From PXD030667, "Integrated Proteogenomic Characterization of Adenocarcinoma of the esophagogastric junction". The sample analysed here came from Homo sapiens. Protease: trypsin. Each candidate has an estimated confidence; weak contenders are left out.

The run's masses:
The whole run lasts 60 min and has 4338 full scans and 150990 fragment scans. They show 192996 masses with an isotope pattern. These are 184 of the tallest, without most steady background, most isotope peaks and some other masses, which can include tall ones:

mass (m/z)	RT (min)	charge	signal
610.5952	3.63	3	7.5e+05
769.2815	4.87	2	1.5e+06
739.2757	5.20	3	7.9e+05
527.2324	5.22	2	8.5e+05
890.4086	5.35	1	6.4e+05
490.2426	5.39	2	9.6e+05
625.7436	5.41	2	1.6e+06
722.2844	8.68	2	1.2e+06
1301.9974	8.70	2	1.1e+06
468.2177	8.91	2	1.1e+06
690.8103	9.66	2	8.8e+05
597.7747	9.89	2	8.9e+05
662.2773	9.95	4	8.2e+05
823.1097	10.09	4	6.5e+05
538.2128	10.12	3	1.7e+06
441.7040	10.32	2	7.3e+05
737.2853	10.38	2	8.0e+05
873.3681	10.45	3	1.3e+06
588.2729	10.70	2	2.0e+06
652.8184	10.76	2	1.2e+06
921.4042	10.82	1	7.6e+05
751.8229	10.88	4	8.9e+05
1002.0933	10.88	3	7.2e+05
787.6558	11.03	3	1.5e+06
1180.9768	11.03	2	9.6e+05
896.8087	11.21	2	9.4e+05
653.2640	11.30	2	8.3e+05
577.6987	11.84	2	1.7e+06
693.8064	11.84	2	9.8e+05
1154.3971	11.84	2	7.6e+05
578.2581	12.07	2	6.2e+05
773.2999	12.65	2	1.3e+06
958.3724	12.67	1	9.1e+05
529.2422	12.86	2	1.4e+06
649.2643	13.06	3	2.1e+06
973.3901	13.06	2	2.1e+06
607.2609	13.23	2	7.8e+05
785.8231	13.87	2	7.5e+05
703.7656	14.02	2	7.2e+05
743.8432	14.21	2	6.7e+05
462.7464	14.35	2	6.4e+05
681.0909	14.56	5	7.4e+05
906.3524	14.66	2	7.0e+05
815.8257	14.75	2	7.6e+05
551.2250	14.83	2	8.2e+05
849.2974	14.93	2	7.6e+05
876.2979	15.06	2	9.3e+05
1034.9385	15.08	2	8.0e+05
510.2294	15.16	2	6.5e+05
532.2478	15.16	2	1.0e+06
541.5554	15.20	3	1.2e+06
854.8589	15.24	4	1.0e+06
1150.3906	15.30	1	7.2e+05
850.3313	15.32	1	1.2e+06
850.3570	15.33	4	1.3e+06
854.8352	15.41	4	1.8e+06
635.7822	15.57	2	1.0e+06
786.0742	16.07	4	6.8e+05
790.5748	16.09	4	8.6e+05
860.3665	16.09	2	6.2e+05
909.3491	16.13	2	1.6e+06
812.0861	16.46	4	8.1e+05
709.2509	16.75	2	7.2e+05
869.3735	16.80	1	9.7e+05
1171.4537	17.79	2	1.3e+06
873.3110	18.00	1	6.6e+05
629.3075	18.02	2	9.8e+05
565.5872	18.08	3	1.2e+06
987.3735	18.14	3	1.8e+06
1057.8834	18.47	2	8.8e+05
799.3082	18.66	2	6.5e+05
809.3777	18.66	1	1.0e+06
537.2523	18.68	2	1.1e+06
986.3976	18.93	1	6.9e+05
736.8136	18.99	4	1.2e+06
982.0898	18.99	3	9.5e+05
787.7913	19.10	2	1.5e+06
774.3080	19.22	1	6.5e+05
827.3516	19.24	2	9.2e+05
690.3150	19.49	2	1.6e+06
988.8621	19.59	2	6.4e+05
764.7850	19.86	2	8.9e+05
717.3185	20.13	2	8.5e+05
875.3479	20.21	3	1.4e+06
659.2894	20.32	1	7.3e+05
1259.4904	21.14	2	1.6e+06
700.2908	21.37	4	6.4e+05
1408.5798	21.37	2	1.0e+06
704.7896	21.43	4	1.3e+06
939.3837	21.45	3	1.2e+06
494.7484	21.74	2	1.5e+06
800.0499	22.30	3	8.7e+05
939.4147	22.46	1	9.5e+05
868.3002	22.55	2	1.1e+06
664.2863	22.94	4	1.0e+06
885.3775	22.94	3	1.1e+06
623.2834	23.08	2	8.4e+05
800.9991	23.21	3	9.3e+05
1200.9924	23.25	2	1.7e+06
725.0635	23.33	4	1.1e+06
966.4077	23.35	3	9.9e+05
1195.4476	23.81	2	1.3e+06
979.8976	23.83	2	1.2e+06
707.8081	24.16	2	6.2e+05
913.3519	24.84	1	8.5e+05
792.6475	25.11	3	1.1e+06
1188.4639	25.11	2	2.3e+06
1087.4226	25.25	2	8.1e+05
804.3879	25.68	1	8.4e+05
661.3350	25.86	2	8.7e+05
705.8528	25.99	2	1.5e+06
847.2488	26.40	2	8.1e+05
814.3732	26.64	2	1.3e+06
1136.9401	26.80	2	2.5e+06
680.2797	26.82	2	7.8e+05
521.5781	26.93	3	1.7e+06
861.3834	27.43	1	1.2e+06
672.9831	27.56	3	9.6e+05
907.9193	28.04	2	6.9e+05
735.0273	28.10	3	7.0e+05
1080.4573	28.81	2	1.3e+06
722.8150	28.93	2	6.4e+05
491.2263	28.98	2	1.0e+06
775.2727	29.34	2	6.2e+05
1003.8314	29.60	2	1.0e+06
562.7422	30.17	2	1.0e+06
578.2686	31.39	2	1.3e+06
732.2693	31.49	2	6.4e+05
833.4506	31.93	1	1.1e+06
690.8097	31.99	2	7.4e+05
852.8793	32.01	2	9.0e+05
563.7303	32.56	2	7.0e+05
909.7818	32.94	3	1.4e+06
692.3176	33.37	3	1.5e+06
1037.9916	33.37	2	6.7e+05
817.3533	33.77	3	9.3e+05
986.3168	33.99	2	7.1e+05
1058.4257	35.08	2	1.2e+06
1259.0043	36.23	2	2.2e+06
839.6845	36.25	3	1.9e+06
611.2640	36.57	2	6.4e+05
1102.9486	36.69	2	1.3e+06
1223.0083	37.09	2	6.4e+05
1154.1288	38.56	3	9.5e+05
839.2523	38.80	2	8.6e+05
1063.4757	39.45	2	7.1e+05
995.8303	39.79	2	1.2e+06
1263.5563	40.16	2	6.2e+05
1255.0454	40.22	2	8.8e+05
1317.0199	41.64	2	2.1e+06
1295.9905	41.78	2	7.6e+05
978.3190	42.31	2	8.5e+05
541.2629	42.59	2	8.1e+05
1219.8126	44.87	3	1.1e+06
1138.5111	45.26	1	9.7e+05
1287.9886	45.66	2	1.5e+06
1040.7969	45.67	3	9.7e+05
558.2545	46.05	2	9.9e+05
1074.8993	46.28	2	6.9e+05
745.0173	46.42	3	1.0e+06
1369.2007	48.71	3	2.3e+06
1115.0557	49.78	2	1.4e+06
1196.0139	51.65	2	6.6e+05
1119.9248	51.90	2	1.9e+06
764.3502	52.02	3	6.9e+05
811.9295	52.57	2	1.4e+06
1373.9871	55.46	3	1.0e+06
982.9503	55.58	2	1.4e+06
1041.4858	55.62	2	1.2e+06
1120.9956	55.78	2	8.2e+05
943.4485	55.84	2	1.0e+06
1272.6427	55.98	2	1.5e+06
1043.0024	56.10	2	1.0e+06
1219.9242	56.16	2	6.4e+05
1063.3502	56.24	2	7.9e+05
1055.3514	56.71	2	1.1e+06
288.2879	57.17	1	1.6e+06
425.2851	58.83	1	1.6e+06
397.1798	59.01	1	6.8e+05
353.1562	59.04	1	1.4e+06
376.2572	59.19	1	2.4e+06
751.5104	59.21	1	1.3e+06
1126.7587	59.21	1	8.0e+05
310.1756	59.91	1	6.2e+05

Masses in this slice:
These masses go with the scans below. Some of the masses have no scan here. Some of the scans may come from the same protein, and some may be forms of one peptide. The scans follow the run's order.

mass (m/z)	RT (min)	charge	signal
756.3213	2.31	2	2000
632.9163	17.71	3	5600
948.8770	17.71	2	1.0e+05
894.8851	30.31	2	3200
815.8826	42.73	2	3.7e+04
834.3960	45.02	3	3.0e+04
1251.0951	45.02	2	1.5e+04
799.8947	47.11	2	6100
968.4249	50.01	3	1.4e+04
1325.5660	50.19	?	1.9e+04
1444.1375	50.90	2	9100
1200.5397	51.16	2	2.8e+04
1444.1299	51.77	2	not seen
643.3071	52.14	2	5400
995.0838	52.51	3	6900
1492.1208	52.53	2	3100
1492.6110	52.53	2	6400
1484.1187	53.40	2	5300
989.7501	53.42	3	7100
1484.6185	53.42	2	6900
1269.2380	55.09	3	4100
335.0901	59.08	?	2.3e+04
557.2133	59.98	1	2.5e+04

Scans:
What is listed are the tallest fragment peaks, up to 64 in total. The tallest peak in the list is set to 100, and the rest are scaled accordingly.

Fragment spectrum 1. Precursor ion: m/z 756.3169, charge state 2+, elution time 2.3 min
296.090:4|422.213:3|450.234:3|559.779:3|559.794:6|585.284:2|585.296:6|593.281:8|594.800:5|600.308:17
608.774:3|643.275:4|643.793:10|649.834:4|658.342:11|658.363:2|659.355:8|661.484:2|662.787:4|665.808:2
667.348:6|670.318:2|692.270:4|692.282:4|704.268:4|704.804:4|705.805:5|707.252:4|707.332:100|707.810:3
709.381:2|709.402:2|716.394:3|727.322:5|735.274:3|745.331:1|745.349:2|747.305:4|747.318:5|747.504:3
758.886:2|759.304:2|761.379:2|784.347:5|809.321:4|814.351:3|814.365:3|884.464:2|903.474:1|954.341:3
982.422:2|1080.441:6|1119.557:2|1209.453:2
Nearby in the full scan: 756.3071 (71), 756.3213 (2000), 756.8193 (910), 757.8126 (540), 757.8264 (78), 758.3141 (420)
Fragment ions:
m/z 600.308: y5
m/z 982.422: y8 +SKS(+79.97)
m/z 608.774: y10++ +PH
m/z 692.282: y11++ +S(+79.97)
m/z 745.331: b6
m/z 1080.441: b9 +S(+79.97)PA
m/z 1209.453: b10 +E
m/z 884.464: y8-H3PO4
m/z 559.794: y10-H3PO4++
m/z 727.322: b6-H2O
m/z 814.365: b7-H3PO4
m/z 707.332: precursor-H3PO4++
m/z 747.318: precursor-H2O++
Suggested sequence: KS(+79.97)PHSKS(+79.97)PAEQR
Posterior probability: 0.85
Other possibilities: KS(+79.97)PHS(+79.97)KSPAEQR (confidence 0.10)
Protein: Serine/threonine-protein kinase A-Raf (ARAF, P10398)

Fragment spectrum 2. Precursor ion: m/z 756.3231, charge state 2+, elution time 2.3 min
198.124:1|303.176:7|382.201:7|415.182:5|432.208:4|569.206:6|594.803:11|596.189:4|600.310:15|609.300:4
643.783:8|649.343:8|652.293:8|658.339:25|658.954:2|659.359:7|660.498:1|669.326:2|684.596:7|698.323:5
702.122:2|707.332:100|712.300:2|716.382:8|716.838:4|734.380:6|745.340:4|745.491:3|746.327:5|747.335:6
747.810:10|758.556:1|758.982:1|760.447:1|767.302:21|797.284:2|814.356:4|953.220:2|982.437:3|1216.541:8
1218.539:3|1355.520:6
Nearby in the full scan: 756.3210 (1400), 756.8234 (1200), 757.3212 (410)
Same precursor as scan 1 and at about the same time. Shared peaks include that scan's b6, y5 and y8.
Fragment ions:
m/z 303.176: y2 +QR
m/z 600.310: y5 +PAE
m/z 767.302: y6 +S(+79.97)
m/z 982.437: y8 +SK
m/z 1216.541: y10 +PH
m/z 745.340: b6
m/z 669.326: y6-H3PO4
m/z 198.124: b2-H3PO4
m/z 814.356: b7-H3PO4
m/z 707.332: precursor-H3PO4++
m/z 747.810: precursor-NH3++
Suggested sequence: KS(+79.97)PHSKS(+79.97)PAEQR
Posterior probability: 0.90
Other possibilities: none found
Protein: Serine/threonine-protein kinase A-Raf (ARAF, P10398)

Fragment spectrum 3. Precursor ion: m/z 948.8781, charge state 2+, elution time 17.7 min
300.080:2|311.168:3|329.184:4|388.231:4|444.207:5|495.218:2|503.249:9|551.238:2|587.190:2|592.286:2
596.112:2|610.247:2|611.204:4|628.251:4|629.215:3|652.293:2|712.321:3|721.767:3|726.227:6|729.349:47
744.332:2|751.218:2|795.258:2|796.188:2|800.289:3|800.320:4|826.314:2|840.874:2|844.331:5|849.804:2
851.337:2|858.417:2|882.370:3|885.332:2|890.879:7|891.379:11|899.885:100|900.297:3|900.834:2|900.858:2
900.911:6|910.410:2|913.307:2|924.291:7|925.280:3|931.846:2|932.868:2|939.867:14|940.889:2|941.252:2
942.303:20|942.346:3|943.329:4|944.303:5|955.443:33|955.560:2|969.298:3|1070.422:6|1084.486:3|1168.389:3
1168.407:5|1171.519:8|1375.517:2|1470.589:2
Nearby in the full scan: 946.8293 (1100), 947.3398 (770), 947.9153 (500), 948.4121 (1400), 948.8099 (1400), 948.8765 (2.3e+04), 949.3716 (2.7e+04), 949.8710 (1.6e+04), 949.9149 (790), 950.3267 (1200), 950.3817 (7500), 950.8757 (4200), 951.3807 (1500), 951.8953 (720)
Fragment ions:
m/z 388.231: y3 +NVR
m/z 503.249: y4 +D
m/z 729.349: y6 +PE
m/z 955.443: y8 +PE
m/z 1084.486: y9 +E
m/z 1171.519: y10 +S
m/z 329.184: b3 +KAE
m/z 444.207: b4 +D
m/z 611.204: b5 +S(+79.97)
m/z 726.227: b6 +D
m/z 942.303: b8 +SE
m/z 1168.407: b10 +PE
m/z 712.321: y6-NH3
m/z 1470.589: y13-H3PO4
m/z 800.320: y14-H3PO4++
m/z 311.168: b3-H2O
m/z 628.251: b6-H3PO4
m/z 795.258: b7-H2O
m/z 844.331: b8-H3PO4
m/z 924.291: b8-H2O
m/z 925.280: b8-NH3
m/z 1070.422: b10-H3PO4
m/z 899.885: precursor-H3PO4++
m/z 939.867: precursor-H2O++
Suggested sequence: KAEDS(+79.97)DSEPEPEDNVR
Posterior probability: 0.99
Other possibilities: none found
Protein: 5'-3' exoribonuclease 2 (XRN2, Q9H0D6)

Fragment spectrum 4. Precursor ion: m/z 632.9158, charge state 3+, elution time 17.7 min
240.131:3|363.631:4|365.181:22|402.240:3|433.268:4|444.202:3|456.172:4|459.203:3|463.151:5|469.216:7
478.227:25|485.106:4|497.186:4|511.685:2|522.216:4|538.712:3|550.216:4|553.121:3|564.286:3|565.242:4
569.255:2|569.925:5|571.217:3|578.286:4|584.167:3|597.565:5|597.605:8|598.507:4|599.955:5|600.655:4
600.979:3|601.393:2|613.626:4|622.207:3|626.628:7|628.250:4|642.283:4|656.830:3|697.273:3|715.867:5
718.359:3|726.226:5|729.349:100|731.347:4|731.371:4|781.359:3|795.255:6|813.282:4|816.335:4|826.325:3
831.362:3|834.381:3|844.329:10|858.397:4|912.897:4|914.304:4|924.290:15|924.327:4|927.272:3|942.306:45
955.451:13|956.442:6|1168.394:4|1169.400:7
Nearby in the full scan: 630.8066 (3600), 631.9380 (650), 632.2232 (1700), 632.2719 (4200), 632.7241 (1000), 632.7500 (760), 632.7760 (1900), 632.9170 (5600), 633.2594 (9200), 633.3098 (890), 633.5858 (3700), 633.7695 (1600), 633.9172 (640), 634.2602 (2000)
Same neutral mass as scan 3, at another charge and at about the same time. Recurring here: that scan's b4, b6, b8, b10, y6 and y8.
Fragment ions:
m/z 729.349: y6
m/z 365.181: y6++
m/z 858.397: y7 +E
m/z 955.451: y8 +P
m/z 478.227: y8++
m/z 444.202: b4
m/z 726.226: b6 +S(+79.97)D
m/z 813.282: b7 +S
m/z 942.306: b8 +E
m/z 1168.394: b10 +PE
m/z 469.216: y8-H2O++
m/z 628.250: b6-H3PO4
m/z 795.255: b7-H2O
m/z 844.329: b8-H3PO4
m/z 924.290: b8-H2O
m/z 463.151: b8-NH3++
m/z 456.172: internal-PEDN
Suggested sequence: KAEDS(+79.97)DSEPEPEDNVR
Posterior probability: 0.90
Other possibilities: none found
Protein: 5'-3' exoribonuclease 2 (XRN2, Q9H0D6)

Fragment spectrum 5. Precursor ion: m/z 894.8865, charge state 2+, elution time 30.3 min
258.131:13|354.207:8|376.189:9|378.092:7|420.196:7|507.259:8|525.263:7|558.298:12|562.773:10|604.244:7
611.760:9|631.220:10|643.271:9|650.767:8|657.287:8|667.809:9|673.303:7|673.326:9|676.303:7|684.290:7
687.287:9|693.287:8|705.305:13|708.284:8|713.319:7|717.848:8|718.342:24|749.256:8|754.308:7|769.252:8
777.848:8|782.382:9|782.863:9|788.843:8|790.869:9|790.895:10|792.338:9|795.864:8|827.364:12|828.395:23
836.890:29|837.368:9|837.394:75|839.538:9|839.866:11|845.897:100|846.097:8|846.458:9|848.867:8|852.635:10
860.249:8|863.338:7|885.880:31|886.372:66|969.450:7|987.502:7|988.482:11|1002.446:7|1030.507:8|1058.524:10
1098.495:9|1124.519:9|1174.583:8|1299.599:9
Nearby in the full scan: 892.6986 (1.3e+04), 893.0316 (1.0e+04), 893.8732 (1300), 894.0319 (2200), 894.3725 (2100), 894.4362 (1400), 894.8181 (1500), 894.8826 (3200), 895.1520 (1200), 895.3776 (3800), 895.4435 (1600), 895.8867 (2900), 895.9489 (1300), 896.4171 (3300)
Fragment ions:
m/z 376.189: y4
m/z 611.760: y11++
m/z 693.287: y12++ +Y
m/z 558.298: y6-H3PO4
m/z 673.326: y7-H3PO4
m/z 987.502: y10-H3PO4
m/z 562.773: y11-H3PO4++
m/z 684.290: y12-H2O++
m/z 717.848: y13-H3PO4++
m/z 687.287: b5-NH3
m/z 845.897: precursor-H3PO4++
m/z 885.880: precursor-H2O++
m/z 886.372: precursor-NH3++
Suggested sequence: QQFYHSVQDLS(+79.97)GGSR
Posterior probability: 0.75
Other possibilities: QQFYHSVQDLSGGS(+79.97)R (confidence 0.20); QQFYHS(+79.97)VQDLSGGSR (confidence 0.05)
Protein: Serine/threonine-protein kinase A-Raf (ARAF, P10398)

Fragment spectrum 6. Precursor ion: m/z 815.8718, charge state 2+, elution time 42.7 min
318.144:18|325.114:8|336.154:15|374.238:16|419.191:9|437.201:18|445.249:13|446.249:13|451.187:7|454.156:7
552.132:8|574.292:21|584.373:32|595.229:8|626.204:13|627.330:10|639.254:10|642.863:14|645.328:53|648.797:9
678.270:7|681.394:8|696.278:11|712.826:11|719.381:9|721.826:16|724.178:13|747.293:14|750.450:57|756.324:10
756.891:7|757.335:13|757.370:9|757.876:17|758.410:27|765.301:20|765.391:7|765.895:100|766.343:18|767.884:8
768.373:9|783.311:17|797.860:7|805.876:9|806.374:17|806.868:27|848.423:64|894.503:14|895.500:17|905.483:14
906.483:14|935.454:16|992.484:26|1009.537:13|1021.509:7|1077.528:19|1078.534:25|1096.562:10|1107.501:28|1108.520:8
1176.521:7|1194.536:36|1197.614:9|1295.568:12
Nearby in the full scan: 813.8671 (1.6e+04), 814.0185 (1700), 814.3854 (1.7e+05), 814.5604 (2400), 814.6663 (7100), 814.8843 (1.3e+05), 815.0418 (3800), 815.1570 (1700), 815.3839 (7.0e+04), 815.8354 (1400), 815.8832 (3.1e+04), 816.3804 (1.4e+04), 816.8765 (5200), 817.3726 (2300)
Fragment ions:
m/z 374.238: y4
m/z 584.373: y6 +PL
m/z 848.423: y8 +PS(+79.97)
m/z 935.454: y9 +S
m/z 992.484: y10 +G
m/z 1107.501: y11 +D
m/z 1194.536: y12 +S
m/z 721.826: y14++ +FT
m/z 336.154: b3 +TSF
m/z 437.201: b4 +T
m/z 639.254: b6 +SD
m/z 696.278: b7 +G
m/z 783.311: b8 +S
m/z 750.450: y8-H3PO4
m/z 894.503: y10-H3PO4
m/z 1096.562: y12-H3PO4
m/z 1176.521: y12-H2O
m/z 1197.614: y13-H3PO4
m/z 712.826: y14-H2O++
m/z 318.144: b3-H2O
m/z 419.191: b4-H2O
m/z 678.270: b7-H2O
m/z 765.301: b8-H2O
m/z 806.868: precursor-H2O++
Suggested sequence: TSFTSDGSPS(+79.97)PLGGIK
Posterior probability: 0.99
Other possibilities: none found
Protein: 5'-3' exoribonuclease 2 (XRN2, Q9H0D6)

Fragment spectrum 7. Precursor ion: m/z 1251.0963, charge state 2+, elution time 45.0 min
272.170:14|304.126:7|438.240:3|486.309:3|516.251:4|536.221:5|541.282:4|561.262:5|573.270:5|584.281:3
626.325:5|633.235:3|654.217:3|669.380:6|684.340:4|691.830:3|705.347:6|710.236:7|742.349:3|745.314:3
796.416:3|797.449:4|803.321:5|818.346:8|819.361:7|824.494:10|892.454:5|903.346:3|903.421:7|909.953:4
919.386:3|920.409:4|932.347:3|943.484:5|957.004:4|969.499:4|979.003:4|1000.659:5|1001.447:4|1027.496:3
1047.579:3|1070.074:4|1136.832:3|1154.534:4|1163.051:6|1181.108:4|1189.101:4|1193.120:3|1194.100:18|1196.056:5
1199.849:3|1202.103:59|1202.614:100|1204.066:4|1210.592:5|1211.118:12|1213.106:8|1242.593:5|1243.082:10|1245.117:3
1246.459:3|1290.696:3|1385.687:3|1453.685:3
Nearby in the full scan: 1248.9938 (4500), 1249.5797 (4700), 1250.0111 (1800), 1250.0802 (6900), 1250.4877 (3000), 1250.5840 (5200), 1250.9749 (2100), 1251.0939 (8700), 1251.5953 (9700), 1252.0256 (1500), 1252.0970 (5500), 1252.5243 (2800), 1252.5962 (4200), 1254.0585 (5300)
Fragment ions:
m/z 272.170: y2 +PR
m/z 536.221: y4 +PS(+79.97)
m/z 818.346: y7 +PQG
m/z 919.386: y8 +T
m/z 903.421: b8
m/z 438.240: y4-H3PO4
m/z 1047.579: y10-H3PO4
m/z 1290.696: y12-H3PO4
m/z 742.349: y13-H2O++
m/z 969.499: y17-H2O++
m/z 1202.103: precursor-H3PO4++
m/z 1242.593: precursor-NH3++
m/z 1202.614: precursor-H3PO4++ isotope
Suggested sequence: (-17.03)-QHEAPSNRPLNELLTPQGPS(+79.97)PR
Posterior probability: 0.90
Other possibilities: none found
Protein: Serine/threonine-protein kinase A-Raf (ARAF, P10398)

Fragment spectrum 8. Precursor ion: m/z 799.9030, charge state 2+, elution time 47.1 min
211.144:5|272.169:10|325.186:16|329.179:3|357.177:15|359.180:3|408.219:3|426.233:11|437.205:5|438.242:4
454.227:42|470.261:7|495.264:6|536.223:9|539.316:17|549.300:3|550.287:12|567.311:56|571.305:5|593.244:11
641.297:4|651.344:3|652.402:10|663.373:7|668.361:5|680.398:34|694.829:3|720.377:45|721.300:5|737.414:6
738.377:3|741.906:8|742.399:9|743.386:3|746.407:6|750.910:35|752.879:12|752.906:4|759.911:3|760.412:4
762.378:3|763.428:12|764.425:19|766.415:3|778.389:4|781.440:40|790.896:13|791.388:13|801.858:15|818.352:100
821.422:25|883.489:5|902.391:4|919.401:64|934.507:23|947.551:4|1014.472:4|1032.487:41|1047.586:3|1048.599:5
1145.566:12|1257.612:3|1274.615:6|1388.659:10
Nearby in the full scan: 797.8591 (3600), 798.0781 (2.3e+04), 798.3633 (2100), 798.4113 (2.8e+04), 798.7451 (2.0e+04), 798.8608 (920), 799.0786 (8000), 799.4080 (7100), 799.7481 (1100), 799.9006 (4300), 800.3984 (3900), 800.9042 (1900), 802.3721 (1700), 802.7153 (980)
Compared with scan 7, this peptide measures about 902.39 Da lighter. The peaks in common include scan 7's y2, y4, y7 and y8.
Fragment ions:
m/z 272.169: y2 +PR
m/z 536.223: y4 +PS(+79.97)
m/z 593.244: y5 +G
m/z 721.300: y6 +Q
m/z 818.352: y7 +P
m/z 919.401: y8 +T
m/z 1032.487: y9 +L
m/z 1145.566: y10 +L
m/z 1274.615: y11 +E
m/z 1388.659: y12 +N
m/z 694.829: y12++
m/z 211.144: b2 +PL
m/z 325.186: b3 +N
m/z 454.227: b4 +E
m/z 567.311: b5 +L
m/z 680.398: b6 +L
m/z 781.440: b7 +T
m/z 438.242: y4-H3PO4
m/z 495.264: y5-H3PO4
m/z 720.377: y7-H3PO4
m/z 821.422: y8-H3PO4
m/z 934.507: y9-H3PO4
m/z 1014.472: y9-H2O
m/z 1047.586: y10-H3PO4
m/z 437.205: b4-NH3
m/z 549.300: b5-H2O
m/z 550.287: b5-NH3
m/z 663.373: b6-NH3
m/z 763.428: b7-H2O
m/z 764.425: b7-NH3
m/z 426.233: a4
m/z 539.316: a5
m/z 652.402: a6
m/z 750.910: precursor-H3PO4++
m/z 790.896: precursor-H2O++
m/z 791.388: precursor-NH3++
m/z 357.177: internal-LNE
m/z 470.261: internal-LNEL
Suggested sequence: PLNELLTPQGPS(+79.97)PR
Posterior probability: 0.99
Other possibilities: none found
Protein: Serine/threonine-protein kinase A-Raf (ARAF, P10398)

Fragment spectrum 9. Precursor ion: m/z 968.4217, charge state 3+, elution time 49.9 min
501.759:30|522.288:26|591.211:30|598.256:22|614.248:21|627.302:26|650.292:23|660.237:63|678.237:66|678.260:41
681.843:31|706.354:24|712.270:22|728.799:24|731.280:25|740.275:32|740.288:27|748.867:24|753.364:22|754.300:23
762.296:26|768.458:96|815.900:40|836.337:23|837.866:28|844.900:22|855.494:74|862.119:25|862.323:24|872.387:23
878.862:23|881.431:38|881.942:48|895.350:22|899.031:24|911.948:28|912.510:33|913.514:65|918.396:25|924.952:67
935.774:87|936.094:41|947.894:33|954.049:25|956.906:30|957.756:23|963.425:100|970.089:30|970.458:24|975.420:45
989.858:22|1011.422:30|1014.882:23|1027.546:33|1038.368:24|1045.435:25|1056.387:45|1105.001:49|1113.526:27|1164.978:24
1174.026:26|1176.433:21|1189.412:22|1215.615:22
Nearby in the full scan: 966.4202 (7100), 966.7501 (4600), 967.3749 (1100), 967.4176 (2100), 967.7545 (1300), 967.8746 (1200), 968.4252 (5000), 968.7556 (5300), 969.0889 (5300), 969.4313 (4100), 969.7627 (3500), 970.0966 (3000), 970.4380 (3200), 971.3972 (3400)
Fragment ions:
m/z 768.458: y8
m/z 855.494: y9 +S
m/z 912.510: y10 +G
m/z 1027.546: y11 +D
m/z 1215.615: y13 +TS
m/z 681.843: y14++ +F
m/z 881.431: y18++
m/z 1113.526: y22++
m/z 591.211: b5
m/z 678.260: b6 +S
m/z 862.323: b8 +PS
m/z 975.420: b9 +I
m/z 1105.001: y22-NH3++
m/z 614.248: b6-CH4SO
m/z 660.237: b6-H2O
m/z 935.774: precursor-H3PO4+++
Suggested sequence: M(+15.99)QNNSSPSIS(+79.97)PNTSFTSDGSPSPLGGIK
Posterior probability: 0.75
Other possibilities: M(+15.99)QNNSS(+79.97)PSISPNTSFTSDGSPSPLGGIK (confidence 0.05)
Protein: 5'-3' exoribonuclease 2 (XRN2, Q9H0D6), if the peptide is right

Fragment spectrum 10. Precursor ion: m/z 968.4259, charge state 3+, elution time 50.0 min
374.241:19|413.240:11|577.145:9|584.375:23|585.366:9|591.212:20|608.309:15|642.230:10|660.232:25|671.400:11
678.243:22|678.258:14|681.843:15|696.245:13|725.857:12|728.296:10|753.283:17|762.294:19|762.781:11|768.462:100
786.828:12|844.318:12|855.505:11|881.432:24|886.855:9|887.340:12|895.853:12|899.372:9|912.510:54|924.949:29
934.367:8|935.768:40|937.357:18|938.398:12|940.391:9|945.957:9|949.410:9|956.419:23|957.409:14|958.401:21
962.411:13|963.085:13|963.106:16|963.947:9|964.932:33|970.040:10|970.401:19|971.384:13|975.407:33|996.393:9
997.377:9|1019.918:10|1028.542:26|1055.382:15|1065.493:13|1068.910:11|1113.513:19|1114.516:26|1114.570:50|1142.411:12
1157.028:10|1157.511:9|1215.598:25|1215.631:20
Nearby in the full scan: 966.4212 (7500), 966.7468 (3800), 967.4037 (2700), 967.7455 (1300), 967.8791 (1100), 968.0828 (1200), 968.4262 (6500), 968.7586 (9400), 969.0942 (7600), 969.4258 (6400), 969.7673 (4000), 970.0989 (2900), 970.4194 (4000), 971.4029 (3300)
Fragment ions:
m/z 374.241: y4
m/z 584.375: y6 +PL
m/z 671.400: y7 +S
m/z 768.462: y8 +P
m/z 855.505: y9 +S
m/z 912.510: y10 +G
m/z 1114.570: y12 +SD
m/z 1215.631: y13 +T
m/z 608.309: y13++
m/z 681.843: y14++ +F
m/z 881.432: y18++
m/z 964.932: y19++ +S(+79.97)
m/z 1113.513: y22++ +PSI
m/z 1157.028: y23++ +S
m/z 591.212: b5
m/z 678.258: b6 +S
m/z 975.407: b9 +PSI
m/z 1142.411: b10 +S(+79.97)
m/z 956.419: y19-NH3++
m/z 660.232: b6-H2O
m/z 844.318: b8-H2O
m/z 957.409: b9-H2O
m/z 958.401: b9-NH3
m/z 935.768: precursor-H3PO4+++
m/z 962.411: precursor-H2O+++
Suggested sequence: M(+15.99)QNNSSPSIS(+79.97)PNTSFTSDGSPSPLGGIK
Posterior probability: 0.40
Other possibilities: M(+15.99)QNNSSPS(+79.97)ISPNTSFTSDGSPSPLGGIK (confidence 0.35); M(+15.99)QNNSS(+79.97)PSISPNTSFTSDGSPSPLGGIK (confidence 0.10)
Protein: 5'-3' exoribonuclease 2 (XRN2, Q9H0D6)

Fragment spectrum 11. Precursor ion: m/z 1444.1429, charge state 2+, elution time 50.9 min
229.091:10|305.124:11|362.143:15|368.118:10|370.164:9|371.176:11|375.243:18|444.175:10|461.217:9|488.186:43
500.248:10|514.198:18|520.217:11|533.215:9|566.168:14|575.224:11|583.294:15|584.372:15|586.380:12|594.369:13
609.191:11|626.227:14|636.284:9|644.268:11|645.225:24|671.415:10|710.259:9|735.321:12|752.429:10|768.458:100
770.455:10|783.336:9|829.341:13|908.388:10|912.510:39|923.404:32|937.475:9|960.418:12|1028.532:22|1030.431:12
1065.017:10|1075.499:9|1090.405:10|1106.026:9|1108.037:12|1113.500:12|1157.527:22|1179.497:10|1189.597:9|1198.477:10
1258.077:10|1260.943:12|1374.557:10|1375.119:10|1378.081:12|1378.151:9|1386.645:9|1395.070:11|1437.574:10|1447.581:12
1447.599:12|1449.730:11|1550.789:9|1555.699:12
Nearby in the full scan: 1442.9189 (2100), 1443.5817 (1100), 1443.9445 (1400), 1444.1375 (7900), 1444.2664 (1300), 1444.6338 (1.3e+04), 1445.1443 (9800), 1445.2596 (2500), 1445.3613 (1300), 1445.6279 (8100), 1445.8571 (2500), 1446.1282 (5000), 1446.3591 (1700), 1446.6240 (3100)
Fragment ions:
m/z 584.372: y6
m/z 671.415: y7 +S
m/z 768.458: y8 +P
m/z 912.510: y10 +GS
m/z 1449.730: y15
m/z 1550.789: y16 +T
m/z 1113.500: y22++
m/z 488.186: b4
m/z 575.224: b5 +S
m/z 1108.037: y23-H3PO4++
m/z 645.225: b6-NH3
m/z 368.118: internal-SIS(+79.97)
Suggested sequence: MQNNSSPSIS(+79.97)PNTSFTSDGSPSPLGGIK
Posterior probability: 0.65
Other possibilities: MQNNSS(+79.97)PSISPNTSFTSDGSPSPLGGIK (confidence 0.05); MQNNSSPS(+79.97)ISPNTSFTSDGSPSPLGGIK (confidence 0.05)
Protein: 5'-3' exoribonuclease 2 (XRN2, Q9H0D6), if the peptide is right

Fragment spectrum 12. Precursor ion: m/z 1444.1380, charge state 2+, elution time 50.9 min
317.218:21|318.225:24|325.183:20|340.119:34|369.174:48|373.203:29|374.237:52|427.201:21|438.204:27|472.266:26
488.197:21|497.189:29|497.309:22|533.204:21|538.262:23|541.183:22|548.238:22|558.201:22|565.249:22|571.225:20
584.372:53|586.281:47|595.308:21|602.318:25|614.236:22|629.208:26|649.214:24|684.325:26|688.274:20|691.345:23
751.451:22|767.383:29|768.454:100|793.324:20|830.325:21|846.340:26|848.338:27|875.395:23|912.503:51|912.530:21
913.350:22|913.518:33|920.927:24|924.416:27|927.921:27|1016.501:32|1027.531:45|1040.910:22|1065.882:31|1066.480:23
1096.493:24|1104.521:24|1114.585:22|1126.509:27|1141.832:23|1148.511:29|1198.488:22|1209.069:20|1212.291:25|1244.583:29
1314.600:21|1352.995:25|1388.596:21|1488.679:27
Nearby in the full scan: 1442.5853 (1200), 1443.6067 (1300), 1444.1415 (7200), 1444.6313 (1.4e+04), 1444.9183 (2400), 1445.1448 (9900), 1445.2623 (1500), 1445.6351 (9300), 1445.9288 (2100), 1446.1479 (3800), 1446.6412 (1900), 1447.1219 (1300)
Fragment ions:
m/z 317.218: y3 +GIK
m/z 374.237: y4 +G
m/z 584.372: y6 +PL
m/z 768.454: y8 +PS
m/z 912.503: y10 +GS
m/z 1027.531: y11 +D
m/z 1114.585: y12 +S
m/z 1314.600: y26++
m/z 488.197: b4
m/z 846.340: b8
m/z 767.383: y16-NH3++
m/z 1104.521: y22-H2O++
m/z 1148.511: y23-NH3++
m/z 558.201: b5-NH3
m/z 325.183: internal-PLGG
m/z 369.174: internal-SPSP
Suggested sequence: MQNNSSPSIS(+79.97)PNTSFTSDGSPSPLGGIK
Posterior probability: 0.35
Other possibilities: MQNNSSPSISPNTS(+79.97)FTSDGSPSPLGGIK (confidence 0.30); MQNNSSPSISPNT(+79.97)SFTSDGSPSPLGGIK (confidence 0.10); MQNNSSPSISPNTSFT(+79.97)SDGSPSPLGGIK (confidence 0.05)
Protein: 5'-3' exoribonuclease 2 (XRN2, Q9H0D6), if the peptide is right

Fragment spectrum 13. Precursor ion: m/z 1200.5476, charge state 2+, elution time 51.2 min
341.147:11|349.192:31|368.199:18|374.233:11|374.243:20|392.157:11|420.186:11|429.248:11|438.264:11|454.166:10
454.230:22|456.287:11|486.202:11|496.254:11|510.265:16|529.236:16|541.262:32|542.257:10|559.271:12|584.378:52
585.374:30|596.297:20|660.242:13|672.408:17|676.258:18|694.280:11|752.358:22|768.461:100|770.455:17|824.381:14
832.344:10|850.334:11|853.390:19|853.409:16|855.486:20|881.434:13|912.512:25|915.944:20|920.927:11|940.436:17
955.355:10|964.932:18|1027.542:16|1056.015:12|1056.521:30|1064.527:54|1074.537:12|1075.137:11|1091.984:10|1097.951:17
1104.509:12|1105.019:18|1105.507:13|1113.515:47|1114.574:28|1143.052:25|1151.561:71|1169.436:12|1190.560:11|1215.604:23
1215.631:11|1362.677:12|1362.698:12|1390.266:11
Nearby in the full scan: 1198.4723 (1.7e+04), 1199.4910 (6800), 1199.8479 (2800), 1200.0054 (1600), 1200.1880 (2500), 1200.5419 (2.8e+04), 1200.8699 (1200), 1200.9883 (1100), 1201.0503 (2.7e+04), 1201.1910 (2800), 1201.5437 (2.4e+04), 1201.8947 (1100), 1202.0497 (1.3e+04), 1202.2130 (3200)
Fragment ions:
m/z 374.243: y4
m/z 584.378: y6 +PL
m/z 768.461: y8 +PS
m/z 855.486: y9 +S
m/z 912.512: y10 +G
m/z 1027.542: y11 +D
m/z 1114.574: y12 +S
m/z 1215.631: y13 +T
m/z 1362.698: y14 +F
m/z 881.434: y18++
m/z 964.932: y19++ +S(+79.97)
m/z 1113.515: y22++ +PSI
m/z 850.334: b8
m/z 824.381: y17-NH3++
m/z 915.944: y19-H3PO4++
m/z 1064.527: y22-H3PO4++
m/z 1104.509: y22-H2O++
m/z 1105.019: y22-NH3++
m/z 341.147: b4-H2O
m/z 454.230: b5-H2O
m/z 541.262: b6-H3PO4
m/z 752.358: b8-H3PO4
m/z 853.409: b9-H3PO4
m/z 940.436: b10-H3PO4
m/z 1151.561: precursor-H3PO4++
Suggested sequence: SSPSIS(+79.97)PNTSFTSDGSPSPLGGIK
Posterior probability: 0.95
Other possibilities: none found
Protein: 5'-3' exoribonuclease 2 (XRN2, Q9H0D6)

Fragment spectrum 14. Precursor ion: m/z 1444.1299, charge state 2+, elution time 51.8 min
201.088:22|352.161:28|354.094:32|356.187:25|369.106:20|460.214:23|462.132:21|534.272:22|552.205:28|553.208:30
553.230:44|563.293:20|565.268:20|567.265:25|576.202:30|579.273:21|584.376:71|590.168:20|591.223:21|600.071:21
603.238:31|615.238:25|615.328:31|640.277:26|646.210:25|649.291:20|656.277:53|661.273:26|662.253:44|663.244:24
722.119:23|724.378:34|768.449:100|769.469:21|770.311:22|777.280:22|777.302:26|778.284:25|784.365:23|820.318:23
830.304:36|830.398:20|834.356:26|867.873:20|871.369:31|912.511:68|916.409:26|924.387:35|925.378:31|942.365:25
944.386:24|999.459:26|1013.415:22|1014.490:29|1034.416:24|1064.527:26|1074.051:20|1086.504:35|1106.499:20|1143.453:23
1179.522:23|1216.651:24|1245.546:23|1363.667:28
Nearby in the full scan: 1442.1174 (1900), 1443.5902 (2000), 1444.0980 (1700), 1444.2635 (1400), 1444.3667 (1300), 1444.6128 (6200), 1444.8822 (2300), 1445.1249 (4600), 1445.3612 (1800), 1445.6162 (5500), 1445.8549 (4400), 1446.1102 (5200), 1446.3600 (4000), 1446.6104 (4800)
Fragment ions:
m/z 584.376: y6
m/z 768.449: y8 +PS
m/z 912.511: y10 +GS
m/z 662.253: b6
m/z 1064.527: y22-H3PO4++
Suggested sequence: MQNNSSPSISPNTSFTS(+79.97)DGSPSPLGGIK
Posterior probability: 0.25
Other possibilities: MQNNSSPSISPNTSFT(+79.97)SDGSPSPLGGIK (confidence 0.15); MQNNSSPSIS(+79.97)PNTSFTSDGSPSPLGGIK (confidence 0.10); MQNNSSPSISPNTS(+79.97)FTSDGSPSPLGGIK (confidence 0.05)
Protein: 5'-3' exoribonuclease 2 (XRN2, Q9H0D6), if the peptide is right

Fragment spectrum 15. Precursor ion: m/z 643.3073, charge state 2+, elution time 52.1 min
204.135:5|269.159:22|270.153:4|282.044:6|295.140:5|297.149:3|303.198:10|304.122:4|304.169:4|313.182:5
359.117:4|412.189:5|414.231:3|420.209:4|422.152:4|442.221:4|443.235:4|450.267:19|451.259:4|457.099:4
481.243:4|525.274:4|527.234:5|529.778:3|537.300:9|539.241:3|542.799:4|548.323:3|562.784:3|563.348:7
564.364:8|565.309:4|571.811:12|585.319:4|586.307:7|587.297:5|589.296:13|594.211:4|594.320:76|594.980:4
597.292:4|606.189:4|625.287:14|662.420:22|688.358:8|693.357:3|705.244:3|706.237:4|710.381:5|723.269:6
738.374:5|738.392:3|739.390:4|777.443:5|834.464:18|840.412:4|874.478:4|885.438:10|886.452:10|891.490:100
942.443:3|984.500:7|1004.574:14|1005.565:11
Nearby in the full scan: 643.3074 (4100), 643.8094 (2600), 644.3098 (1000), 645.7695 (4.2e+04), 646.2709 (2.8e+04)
Fragment ions:
m/z 204.135: y2 +GK
m/z 303.198: y3 +V
m/z 450.267: y4 +F
m/z 563.348: y5 +L
m/z 662.420: y6 +V
m/z 777.443: y7 +D
m/z 834.464: y8 +G
m/z 891.490: y9 +G
m/z 1004.574: y10 +L
m/z 282.044: b2 +NS(+79.97)
m/z 723.269: b7
m/z 874.478: y9-NH3
m/z 537.300: y11-H3PO4++
m/z 297.149: b3-H3PO4
m/z 606.189: b6-H2O
m/z 625.287: b7-H3PO4
m/z 705.244: b7-H2O
m/z 706.237: b7-NH3
m/z 738.374: b8-H3PO4
m/z 885.438: b9-H3PO4
m/z 984.500: b10-H3PO4
m/z 594.320: precursor-H3PO4++
Suggested sequence: NS(+79.97)LGGDVLFVGK
Posterior probability: 0.99
Other possibilities: none found
Protein: 5'-3' exoribonuclease 2 (XRN2, Q9H0D6)

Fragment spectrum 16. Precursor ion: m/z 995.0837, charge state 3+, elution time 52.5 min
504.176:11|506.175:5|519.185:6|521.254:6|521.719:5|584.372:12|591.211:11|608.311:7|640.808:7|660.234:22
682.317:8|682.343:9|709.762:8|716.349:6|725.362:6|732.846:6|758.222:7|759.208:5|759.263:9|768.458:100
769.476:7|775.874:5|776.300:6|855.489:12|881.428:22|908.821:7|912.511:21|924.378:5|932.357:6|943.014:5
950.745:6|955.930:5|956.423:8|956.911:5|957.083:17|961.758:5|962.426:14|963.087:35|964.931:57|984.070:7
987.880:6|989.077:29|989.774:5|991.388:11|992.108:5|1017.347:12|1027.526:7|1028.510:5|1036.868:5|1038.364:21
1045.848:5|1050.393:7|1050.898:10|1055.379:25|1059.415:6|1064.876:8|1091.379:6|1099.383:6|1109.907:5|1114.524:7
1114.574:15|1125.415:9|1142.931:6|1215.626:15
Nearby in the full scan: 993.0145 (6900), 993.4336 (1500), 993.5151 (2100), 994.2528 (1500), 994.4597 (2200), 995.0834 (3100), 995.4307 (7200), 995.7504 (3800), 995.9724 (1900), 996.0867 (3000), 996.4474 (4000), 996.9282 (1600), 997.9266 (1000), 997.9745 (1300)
Compared with scan 13, this peptide measures about 583.15 Da heavier. Shared peaks include that scan's y8, y9, y10, y11, y12, y13, y18++ and y19++.
Fragment ions:
m/z 584.372: y6
m/z 768.458: y8 +PS
m/z 855.489: y9 +S
m/z 912.511: y10 +G
m/z 1027.526: y11 +D
m/z 1114.574: y12 +S
m/z 1215.626: y13 +T
m/z 608.311: y13++
m/z 725.362: y15++ +SF
m/z 775.874: y16++ +T
m/z 881.428: y18++ +PN
m/z 964.931: y19++ +S(+79.97)
m/z 504.176: b4
m/z 591.211: b5 +S
m/z 758.222: b6 +S(+79.97)
m/z 1055.379: b9 +PSI
m/z 716.349: y15-H2O++
m/z 955.930: y19-H2O++
m/z 956.423: y19-NH3++
m/z 660.234: b6-H3PO4
m/z 991.388: b9-CH4SO
m/z 1038.364: b9-NH3
m/z 962.426: precursor-H3PO4+++
m/z 989.077: precursor-H2O+++
Suggested sequence: M(+15.99)QNNSS(+79.97)PSIS(+79.97)PNTSFTSDGSPSPLGGIK
Posterior probability: 0.70
Other possibilities: M(+15.99)QNNS(+79.97)SPSIS(+79.97)PNTSFTSDGSPSPLGGIK (confidence 0.05)
Protein: 5'-3' exoribonuclease 2 (XRN2, Q9H0D6), if the peptide is right

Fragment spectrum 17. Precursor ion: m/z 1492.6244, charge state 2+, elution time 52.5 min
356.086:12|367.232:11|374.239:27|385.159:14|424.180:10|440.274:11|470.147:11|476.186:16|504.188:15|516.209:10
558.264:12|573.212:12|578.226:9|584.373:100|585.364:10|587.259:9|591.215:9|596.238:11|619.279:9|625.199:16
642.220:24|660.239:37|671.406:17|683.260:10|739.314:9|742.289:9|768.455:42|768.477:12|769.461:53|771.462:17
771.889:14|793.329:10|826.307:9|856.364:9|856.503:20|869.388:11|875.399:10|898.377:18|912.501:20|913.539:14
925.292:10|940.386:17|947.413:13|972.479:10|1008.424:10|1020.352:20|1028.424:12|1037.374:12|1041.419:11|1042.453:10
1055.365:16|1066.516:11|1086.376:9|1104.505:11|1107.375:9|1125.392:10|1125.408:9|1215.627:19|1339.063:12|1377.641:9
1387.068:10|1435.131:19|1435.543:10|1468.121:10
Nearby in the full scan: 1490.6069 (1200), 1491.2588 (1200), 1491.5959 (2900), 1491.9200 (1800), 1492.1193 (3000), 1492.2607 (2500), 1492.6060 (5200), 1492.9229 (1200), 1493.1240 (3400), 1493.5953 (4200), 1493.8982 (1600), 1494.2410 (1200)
Fragment ions:
m/z 374.239: y4
m/z 584.373: y6 +PL
m/z 671.406: y7 +S
m/z 768.455: y8 +P
m/z 912.501: y10 +GS
m/z 1215.627: y13 +TSD
m/z 504.188: b4
m/z 591.215: b5 +S
m/z 1055.365: b9
m/z 972.479: y20-H3PO4++
m/z 1104.505: y22-H2O++
m/z 573.212: b5-H2O
m/z 660.239: b6-H3PO4
m/z 925.292: b8-NH3
m/z 1037.374: b9-H2O
m/z 1125.392: b10-NH3
m/z 476.186: a4
m/z 769.461: y8 isotope
Suggested sequence: M(+15.99)QNNSS(+79.97)PSISPNTS(+79.97)FTSDGSPSPLGGIK as its M+1 isotope
Posterior probability: 0.20
Other possibilities: M(+15.99)QNNSS(+79.97)PSIS(+79.97)PNTSFTSDGSPSPLGGIK as its M+1 isotope (confidence 0.15); M(+15.99)QNNSS(+79.97)PSISPNT(+79.97)SFTSDGSPSPLGGIK as its M+1 isotope (confidence 0.10); M(+15.99)QNNSSPS(+79.97)ISPNTS(+79.97)FTSDGSPSPLGGIK as its M+1 isotope (confidence 0.05)
Protein: 5'-3' exoribonuclease 2 (XRN2, Q9H0D6), if the peptide is right

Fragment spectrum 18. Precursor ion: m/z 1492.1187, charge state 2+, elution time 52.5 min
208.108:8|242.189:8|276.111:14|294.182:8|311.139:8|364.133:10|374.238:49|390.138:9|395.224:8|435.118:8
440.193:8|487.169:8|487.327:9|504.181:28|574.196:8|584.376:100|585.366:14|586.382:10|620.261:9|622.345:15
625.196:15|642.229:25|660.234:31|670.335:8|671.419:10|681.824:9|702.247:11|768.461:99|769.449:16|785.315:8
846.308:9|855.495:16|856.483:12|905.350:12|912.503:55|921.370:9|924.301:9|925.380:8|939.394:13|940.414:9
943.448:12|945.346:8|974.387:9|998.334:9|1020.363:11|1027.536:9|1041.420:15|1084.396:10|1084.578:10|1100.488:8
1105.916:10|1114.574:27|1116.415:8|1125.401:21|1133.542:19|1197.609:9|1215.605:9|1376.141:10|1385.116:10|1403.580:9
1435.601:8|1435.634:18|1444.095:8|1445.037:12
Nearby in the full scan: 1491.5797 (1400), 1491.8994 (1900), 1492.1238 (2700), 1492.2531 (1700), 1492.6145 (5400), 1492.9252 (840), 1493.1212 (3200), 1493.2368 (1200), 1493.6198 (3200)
Fragment ions:
m/z 374.238: y4
m/z 487.327: y5 +L
m/z 584.376: y6 +P
m/z 671.419: y7 +S
m/z 768.461: y8 +P
m/z 855.495: y9 +S
m/z 912.503: y10 +G
m/z 1027.536: y11 +D
m/z 1114.574: y12 +S
m/z 1215.605: y13 +T
m/z 390.138: b3 +M(+15.99)QN
m/z 504.181: b4 +N
m/z 1197.609: y13-H2O
m/z 487.169: b4-NH3
m/z 574.196: b5-NH3
m/z 660.234: b6-H3PO4
m/z 924.301: b8-H2O
Suggested sequence: M(+15.99)QNNSS(+79.97)PSIS(+79.97)PNTSFTSDGSPSPLGGIK
Posterior probability: 0.15
Other possibilities: M(+15.99)QNNSSPSIS(+79.97)PNTS(+79.97)FTSDGSPSPLGGIK (confidence 0.15); M(+15.99)QNNSS(+79.97)PSISPNTS(+79.97)FTSDGSPSPLGGIK (confidence 0.15); M(+15.99)QNNSSPSIS(+79.97)PNT(+79.97)SFTSDGSPSPLGGIK (confidence 0.05)
Protein: 5'-3' exoribonuclease 2 (XRN2, Q9H0D6), if the peptide is right

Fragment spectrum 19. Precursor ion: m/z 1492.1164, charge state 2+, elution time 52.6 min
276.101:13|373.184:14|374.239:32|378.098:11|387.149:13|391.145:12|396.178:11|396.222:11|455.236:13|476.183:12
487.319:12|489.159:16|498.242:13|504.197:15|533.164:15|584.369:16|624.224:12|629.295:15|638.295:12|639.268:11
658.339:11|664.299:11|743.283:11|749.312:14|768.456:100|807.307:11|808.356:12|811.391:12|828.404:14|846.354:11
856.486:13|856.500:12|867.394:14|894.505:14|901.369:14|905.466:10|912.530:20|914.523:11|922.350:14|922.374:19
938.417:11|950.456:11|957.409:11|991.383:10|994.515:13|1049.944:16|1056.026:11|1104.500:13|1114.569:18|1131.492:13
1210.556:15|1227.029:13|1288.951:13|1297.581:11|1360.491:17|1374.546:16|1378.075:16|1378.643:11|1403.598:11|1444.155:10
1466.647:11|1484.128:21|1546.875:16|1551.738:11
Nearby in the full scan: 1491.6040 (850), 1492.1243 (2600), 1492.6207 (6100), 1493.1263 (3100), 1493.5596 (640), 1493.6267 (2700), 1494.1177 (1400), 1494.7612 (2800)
Fragment ions:
m/z 374.239: y4
m/z 487.319: y5 +L
m/z 584.369: y6 +P
m/z 768.456: y8 +PS
m/z 1297.581: y25++
m/z 276.101: b2 +M(+15.99)Q
m/z 504.197: b4 +NN
m/z 894.505: y10-H3PO4
m/z 1104.500: y22-H3PO4++
m/z 957.409: b9-H2O
Suggested sequence: M(+15.99)QNNSSPSIS(+79.97)PNTSFTSDGS(+79.97)PSPLGGIK
Posterior probability: 0.25
Other possibilities: M(+15.99)QNNSS(+79.97)PSISPNTSFTSDGS(+79.97)PSPLGGIK (confidence 0.10); M(+15.99)QNNSSPSISPNTS(+79.97)FTSDGS(+79.97)PSPLGGIK (confidence 0.10); M(+15.99)QNNSSPSISPNTSFTS(+79.97)DGS(+79.97)PSPLGGIK (confidence 0.05)
Protein: 5'-3' exoribonuclease 2 (XRN2, Q9H0D6), if the peptide is right

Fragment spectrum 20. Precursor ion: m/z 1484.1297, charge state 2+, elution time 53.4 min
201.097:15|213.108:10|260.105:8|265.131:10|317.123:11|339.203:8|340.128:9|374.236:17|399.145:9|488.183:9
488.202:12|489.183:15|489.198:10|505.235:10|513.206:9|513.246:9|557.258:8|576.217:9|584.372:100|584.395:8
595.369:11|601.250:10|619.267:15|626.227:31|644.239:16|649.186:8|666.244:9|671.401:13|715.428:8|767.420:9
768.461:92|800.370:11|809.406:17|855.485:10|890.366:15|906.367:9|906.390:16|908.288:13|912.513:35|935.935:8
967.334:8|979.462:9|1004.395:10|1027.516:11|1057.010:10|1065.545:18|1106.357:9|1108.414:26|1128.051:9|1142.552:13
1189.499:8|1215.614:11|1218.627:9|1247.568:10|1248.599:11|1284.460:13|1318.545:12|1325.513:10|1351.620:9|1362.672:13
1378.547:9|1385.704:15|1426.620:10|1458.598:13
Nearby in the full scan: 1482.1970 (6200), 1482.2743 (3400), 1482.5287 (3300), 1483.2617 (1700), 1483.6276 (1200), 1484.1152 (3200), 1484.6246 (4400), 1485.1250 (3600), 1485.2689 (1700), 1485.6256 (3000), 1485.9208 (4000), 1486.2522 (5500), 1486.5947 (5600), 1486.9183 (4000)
Fragment ions:
m/z 374.236: y4
m/z 584.372: y6 +PL
m/z 671.401: y7 +S
m/z 768.461: y8 +P
m/z 855.485: y9 +S
m/z 912.513: y10 +G
m/z 1215.614: y13 +TSD
m/z 1362.672: y14 +F
m/z 260.105: b2 +MQ
m/z 488.183: b4 +NN
m/z 644.239: b6-H3PO4
m/z 908.288: b8-H2O
m/z 1108.414: b10-H3PO4
Suggested sequence: MQNNSS(+79.97)PSIS(+79.97)PNTSFTSDGSPSPLGGIK
Posterior probability: 0.40
Other possibilities: MQNNSS(+79.97)PS(+79.97)ISPNTSFTSDGSPSPLGGIK (confidence 0.15); MQNNS(+79.97)SPSIS(+79.97)PNTSFTSDGSPSPLGGIK (confidence 0.10); MQNNSS(+79.97)PSISPNTS(+79.97)FTSDGSPSPLGGIK (confidence 0.10)
Protein: 5'-3' exoribonuclease 2 (XRN2, Q9H0D6), if the peptide is right

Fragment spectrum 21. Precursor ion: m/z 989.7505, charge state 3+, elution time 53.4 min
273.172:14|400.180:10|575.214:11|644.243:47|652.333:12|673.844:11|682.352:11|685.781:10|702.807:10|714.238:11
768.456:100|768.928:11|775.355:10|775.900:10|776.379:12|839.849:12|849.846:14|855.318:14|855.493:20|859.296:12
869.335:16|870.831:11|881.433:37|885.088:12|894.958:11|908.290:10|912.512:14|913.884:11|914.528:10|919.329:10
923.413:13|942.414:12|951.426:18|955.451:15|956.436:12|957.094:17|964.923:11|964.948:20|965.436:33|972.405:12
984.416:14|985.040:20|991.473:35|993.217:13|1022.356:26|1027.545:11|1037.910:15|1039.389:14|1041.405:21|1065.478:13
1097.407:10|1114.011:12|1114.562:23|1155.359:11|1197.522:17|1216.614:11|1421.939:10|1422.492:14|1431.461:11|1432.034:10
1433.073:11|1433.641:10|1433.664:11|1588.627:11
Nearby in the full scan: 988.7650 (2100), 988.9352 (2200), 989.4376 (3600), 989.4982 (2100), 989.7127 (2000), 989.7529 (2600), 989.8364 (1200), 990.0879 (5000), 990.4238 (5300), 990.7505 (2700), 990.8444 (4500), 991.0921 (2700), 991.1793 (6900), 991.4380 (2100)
Relative to scan 13, this peptide measures about 567.15 Da heavier. Recurring here: scan 13's y8, y9, y10, y11, y12, y18++ and y19++.
Fragment ions:
m/z 768.456: y8
m/z 855.493: y9 +S
m/z 912.512: y10 +G
m/z 1027.545: y11 +D
m/z 1114.562: y12 +S
m/z 775.900: y16++
m/z 881.433: y18++ +PN
m/z 964.948: y19++ +S(+79.97)
m/z 575.214: b5
m/z 1039.389: b9
m/z 956.436: y19-NH3++
m/z 644.243: b6-H3PO4
m/z 908.290: b8-H2O
m/z 1022.356: b9-NH3
m/z 957.094: precursor-H3PO4+++
m/z 400.180: internal-PNTS
Suggested sequence: MQNNSS(+79.97)PSIS(+79.97)PNTSFTSDGSPSPLGGIK
Posterior probability: 0.65
Other possibilities: MQNNS(+79.97)SPSIS(+79.97)PNTSFTSDGSPSPLGGIK (confidence 0.10)
Protein: 5'-3' exoribonuclease 2 (XRN2, Q9H0D6), if the peptide is right

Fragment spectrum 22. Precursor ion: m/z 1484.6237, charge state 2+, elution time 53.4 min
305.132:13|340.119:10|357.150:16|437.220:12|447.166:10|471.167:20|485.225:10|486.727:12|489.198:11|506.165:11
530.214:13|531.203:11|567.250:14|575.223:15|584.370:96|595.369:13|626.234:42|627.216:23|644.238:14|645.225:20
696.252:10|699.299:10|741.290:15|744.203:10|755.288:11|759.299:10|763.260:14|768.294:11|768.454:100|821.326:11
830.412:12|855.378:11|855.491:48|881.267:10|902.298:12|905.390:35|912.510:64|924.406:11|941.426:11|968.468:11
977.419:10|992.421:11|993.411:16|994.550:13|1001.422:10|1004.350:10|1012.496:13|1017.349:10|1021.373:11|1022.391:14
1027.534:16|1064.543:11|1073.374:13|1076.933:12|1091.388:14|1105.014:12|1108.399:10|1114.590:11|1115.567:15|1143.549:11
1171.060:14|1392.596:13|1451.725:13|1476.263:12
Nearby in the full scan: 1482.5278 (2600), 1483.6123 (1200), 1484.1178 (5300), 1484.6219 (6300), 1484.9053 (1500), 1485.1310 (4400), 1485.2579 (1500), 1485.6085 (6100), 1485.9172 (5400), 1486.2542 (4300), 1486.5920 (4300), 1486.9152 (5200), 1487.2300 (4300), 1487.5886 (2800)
Fragment ions:
m/z 584.370: y6
m/z 768.454: y8 +PS
m/z 855.491: y9 +S
m/z 912.510: y10 +G
m/z 1027.534: y11 +D
m/z 575.223: b5
m/z 1064.543: y22-H3PO4++
m/z 1105.014: y22-NH3++
m/z 471.167: b4-NH3
m/z 644.238: b6-H3PO4
m/z 741.290: b7-H3PO4
m/z 941.426: b9-H3PO4
m/z 1021.373: b9-H2O
m/z 1108.399: b10-H2O
m/z 357.150: internal-QNN
Suggested sequence: MQNNSS(+79.97)PSISPNTSFTS(+79.97)DGSPSPLGGIK as its M+1 isotope
Posterior probability: 0.15
Other possibilities: MQNNSS(+79.97)PSISPNTSFT(+79.97)SDGSPSPLGGIK as its M+1 isotope (confidence 0.10); MQNNSS(+79.97)PSIS(+79.97)PNTSFTSDGSPSPLGGIK as its M+1 isotope (confidence 0.10); MQNNSS(+79.97)PSISPNTS(+79.97)FTSDGSPSPLGGIK as its M+1 isotope (confidence 0.10)
Protein: 5'-3' exoribonuclease 2 (XRN2, Q9H0D6), if the peptide is right

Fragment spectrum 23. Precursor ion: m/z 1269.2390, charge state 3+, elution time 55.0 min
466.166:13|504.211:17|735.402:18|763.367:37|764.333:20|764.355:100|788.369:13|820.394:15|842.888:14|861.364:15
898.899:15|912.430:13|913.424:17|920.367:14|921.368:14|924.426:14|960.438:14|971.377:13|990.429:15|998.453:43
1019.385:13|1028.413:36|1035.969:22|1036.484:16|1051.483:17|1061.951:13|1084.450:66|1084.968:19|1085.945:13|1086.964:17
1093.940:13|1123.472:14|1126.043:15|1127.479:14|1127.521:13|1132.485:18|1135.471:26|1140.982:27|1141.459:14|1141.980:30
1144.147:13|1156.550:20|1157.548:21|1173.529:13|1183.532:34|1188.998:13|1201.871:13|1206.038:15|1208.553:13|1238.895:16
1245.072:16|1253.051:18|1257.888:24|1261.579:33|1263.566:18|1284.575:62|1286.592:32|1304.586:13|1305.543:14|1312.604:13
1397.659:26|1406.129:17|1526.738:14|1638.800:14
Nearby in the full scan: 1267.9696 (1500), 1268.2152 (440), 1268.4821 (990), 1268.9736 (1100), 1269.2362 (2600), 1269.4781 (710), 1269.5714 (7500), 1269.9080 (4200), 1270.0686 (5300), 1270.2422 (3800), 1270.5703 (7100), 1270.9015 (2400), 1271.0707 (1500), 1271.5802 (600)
Fragment ions:
m/z 764.355: y8
m/z 998.453: y10 +SF
m/z 1183.532: y12 +GQ
m/z 1284.575: y13 +T
m/z 1397.659: y14 +L
m/z 763.367: y15++ +Q
m/z 1638.800: y16 +I
m/z 1156.550: y22++
m/z 1084.450: b20++
m/z 1140.982: b21++ +I
m/z 1261.579: b23++ +QL
m/z 1036.484: b10-H3PO4
m/z 1305.543: b12-NH3
m/z 861.364: b16-NH3++
m/z 1019.385: b19-NH3++
m/z 1132.485: b21-NH3++
m/z 1253.051: b23-NH3++
m/z 1263.566: precursor-NH3+++
Suggested sequence: S(+79.97)TSTPNVHMVSTTAPM(+15.99)DSNLIQLTGQSFSTDAAGSR
Posterior probability: 0.45
Other possibilities: STST(+79.97)PNVHMVSTTAPM(+15.99)DSNLIQLTGQSFSTDAAGSR (confidence 0.20); STS(+79.97)TPNVHMVSTTAPM(+15.99)DSNLIQLTGQSFSTDAAGSR (confidence 0.10)
Protein: Serine/threonine-protein kinase A-Raf (ARAF, P10398), if the peptide is right

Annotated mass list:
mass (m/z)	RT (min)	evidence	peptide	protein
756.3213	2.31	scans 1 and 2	KS(+79.97)PHSKS(+79.97)PAEQR	ARAF
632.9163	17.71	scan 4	KAEDS(+79.97)DSEPEPEDNVR	XRN2
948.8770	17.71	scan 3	KAEDS(+79.97)DSEPEPEDNVR	XRN2
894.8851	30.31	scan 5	QQFYHSVQDLS(+79.97)GGSR (site uncertain)	ARAF
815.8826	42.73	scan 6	TSFTSDGSPS(+79.97)PLGGIK	XRN2
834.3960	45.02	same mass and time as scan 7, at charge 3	(-17.03)-QHEAPSNRPLNELLTPQGPS(+79.97)PR	ARAF
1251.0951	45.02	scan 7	(-17.03)-QHEAPSNRPLNELLTPQGPS(+79.97)PR	ARAF
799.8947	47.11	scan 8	PLNELLTPQGPS(+79.97)PR	ARAF
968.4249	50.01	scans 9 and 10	M(+15.99)QNNSSPSIS(+79.97)PNTSFTSDGSPSPLGGIK (uncertain)	XRN2, if the peptide is right
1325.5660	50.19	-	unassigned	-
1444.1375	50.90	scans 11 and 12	MQNNSSPSIS(+79.97)PNTSFTSDGSPSPLGGIK (uncertain)	XRN2, if the peptide is right
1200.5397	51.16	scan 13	SSPSIS(+79.97)PNTSFTSDGSPSPLGGIK	XRN2
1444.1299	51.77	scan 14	MQNNSSPSISPNTSFTS(+79.97)DGSPSPLGGIK (only a guess)	XRN2, if the peptide is right
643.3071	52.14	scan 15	NS(+79.97)LGGDVLFVGK	XRN2
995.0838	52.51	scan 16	M(+15.99)QNNSS(+79.97)PSIS(+79.97)PNTSFTSDGSPSPLGGIK (uncertain)	XRN2, if the peptide is right
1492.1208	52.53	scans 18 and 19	M(+15.99)QNNSSPSIS(+79.97)PNTSFTSDGS(+79.97)PSPLGGIK (only a guess)	XRN2, if the peptide is right
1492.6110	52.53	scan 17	M(+15.99)QNNSS(+79.97)PSISPNTS(+79.97)FTSDGSPSPLGGIK as its M+1 isotope (only a guess)	XRN2, if the peptide is right
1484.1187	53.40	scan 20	MQNNSS(+79.97)PSIS(+79.97)PNTSFTSDGSPSPLGGIK (only a guess)	XRN2, if the peptide is right
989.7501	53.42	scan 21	MQNNSS(+79.97)PSIS(+79.97)PNTSFTSDGSPSPLGGIK (uncertain)	XRN2, if the peptide is right
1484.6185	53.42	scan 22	MQNNSS(+79.97)PSISPNTSFTS(+79.97)DGSPSPLGGIK as its M+1 isotope (only a guess)	XRN2, if the peptide is right
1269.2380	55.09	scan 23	S(+79.97)TSTPNVHMVSTTAPM(+15.99)DSNLIQLTGQSFSTDAAGSR (only a guess)	ARAF, if the peptide is right
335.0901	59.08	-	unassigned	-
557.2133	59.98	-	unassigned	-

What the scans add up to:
- Scans 1, 2, 5, 7 and 8: 4 peptides of Serine/threonine-protein kinase A-Raf (ARAF, P10398). These scans cover residues 152-188 and 268-279 of its 606 residues. Scan 23 may belong here too.
- Scans 3, 4, 6, 10, 13 and 15: 5 peptides of 5'-3' exoribonuclease 2 (XRN2, Q9H0D6). These scans cover residues 466-493, 495-510 and 677-688 of its 950 residues. Scans 9, 11, 12, 14, 16, 17, 18, 19, 20, 21 and 22 may belong here too.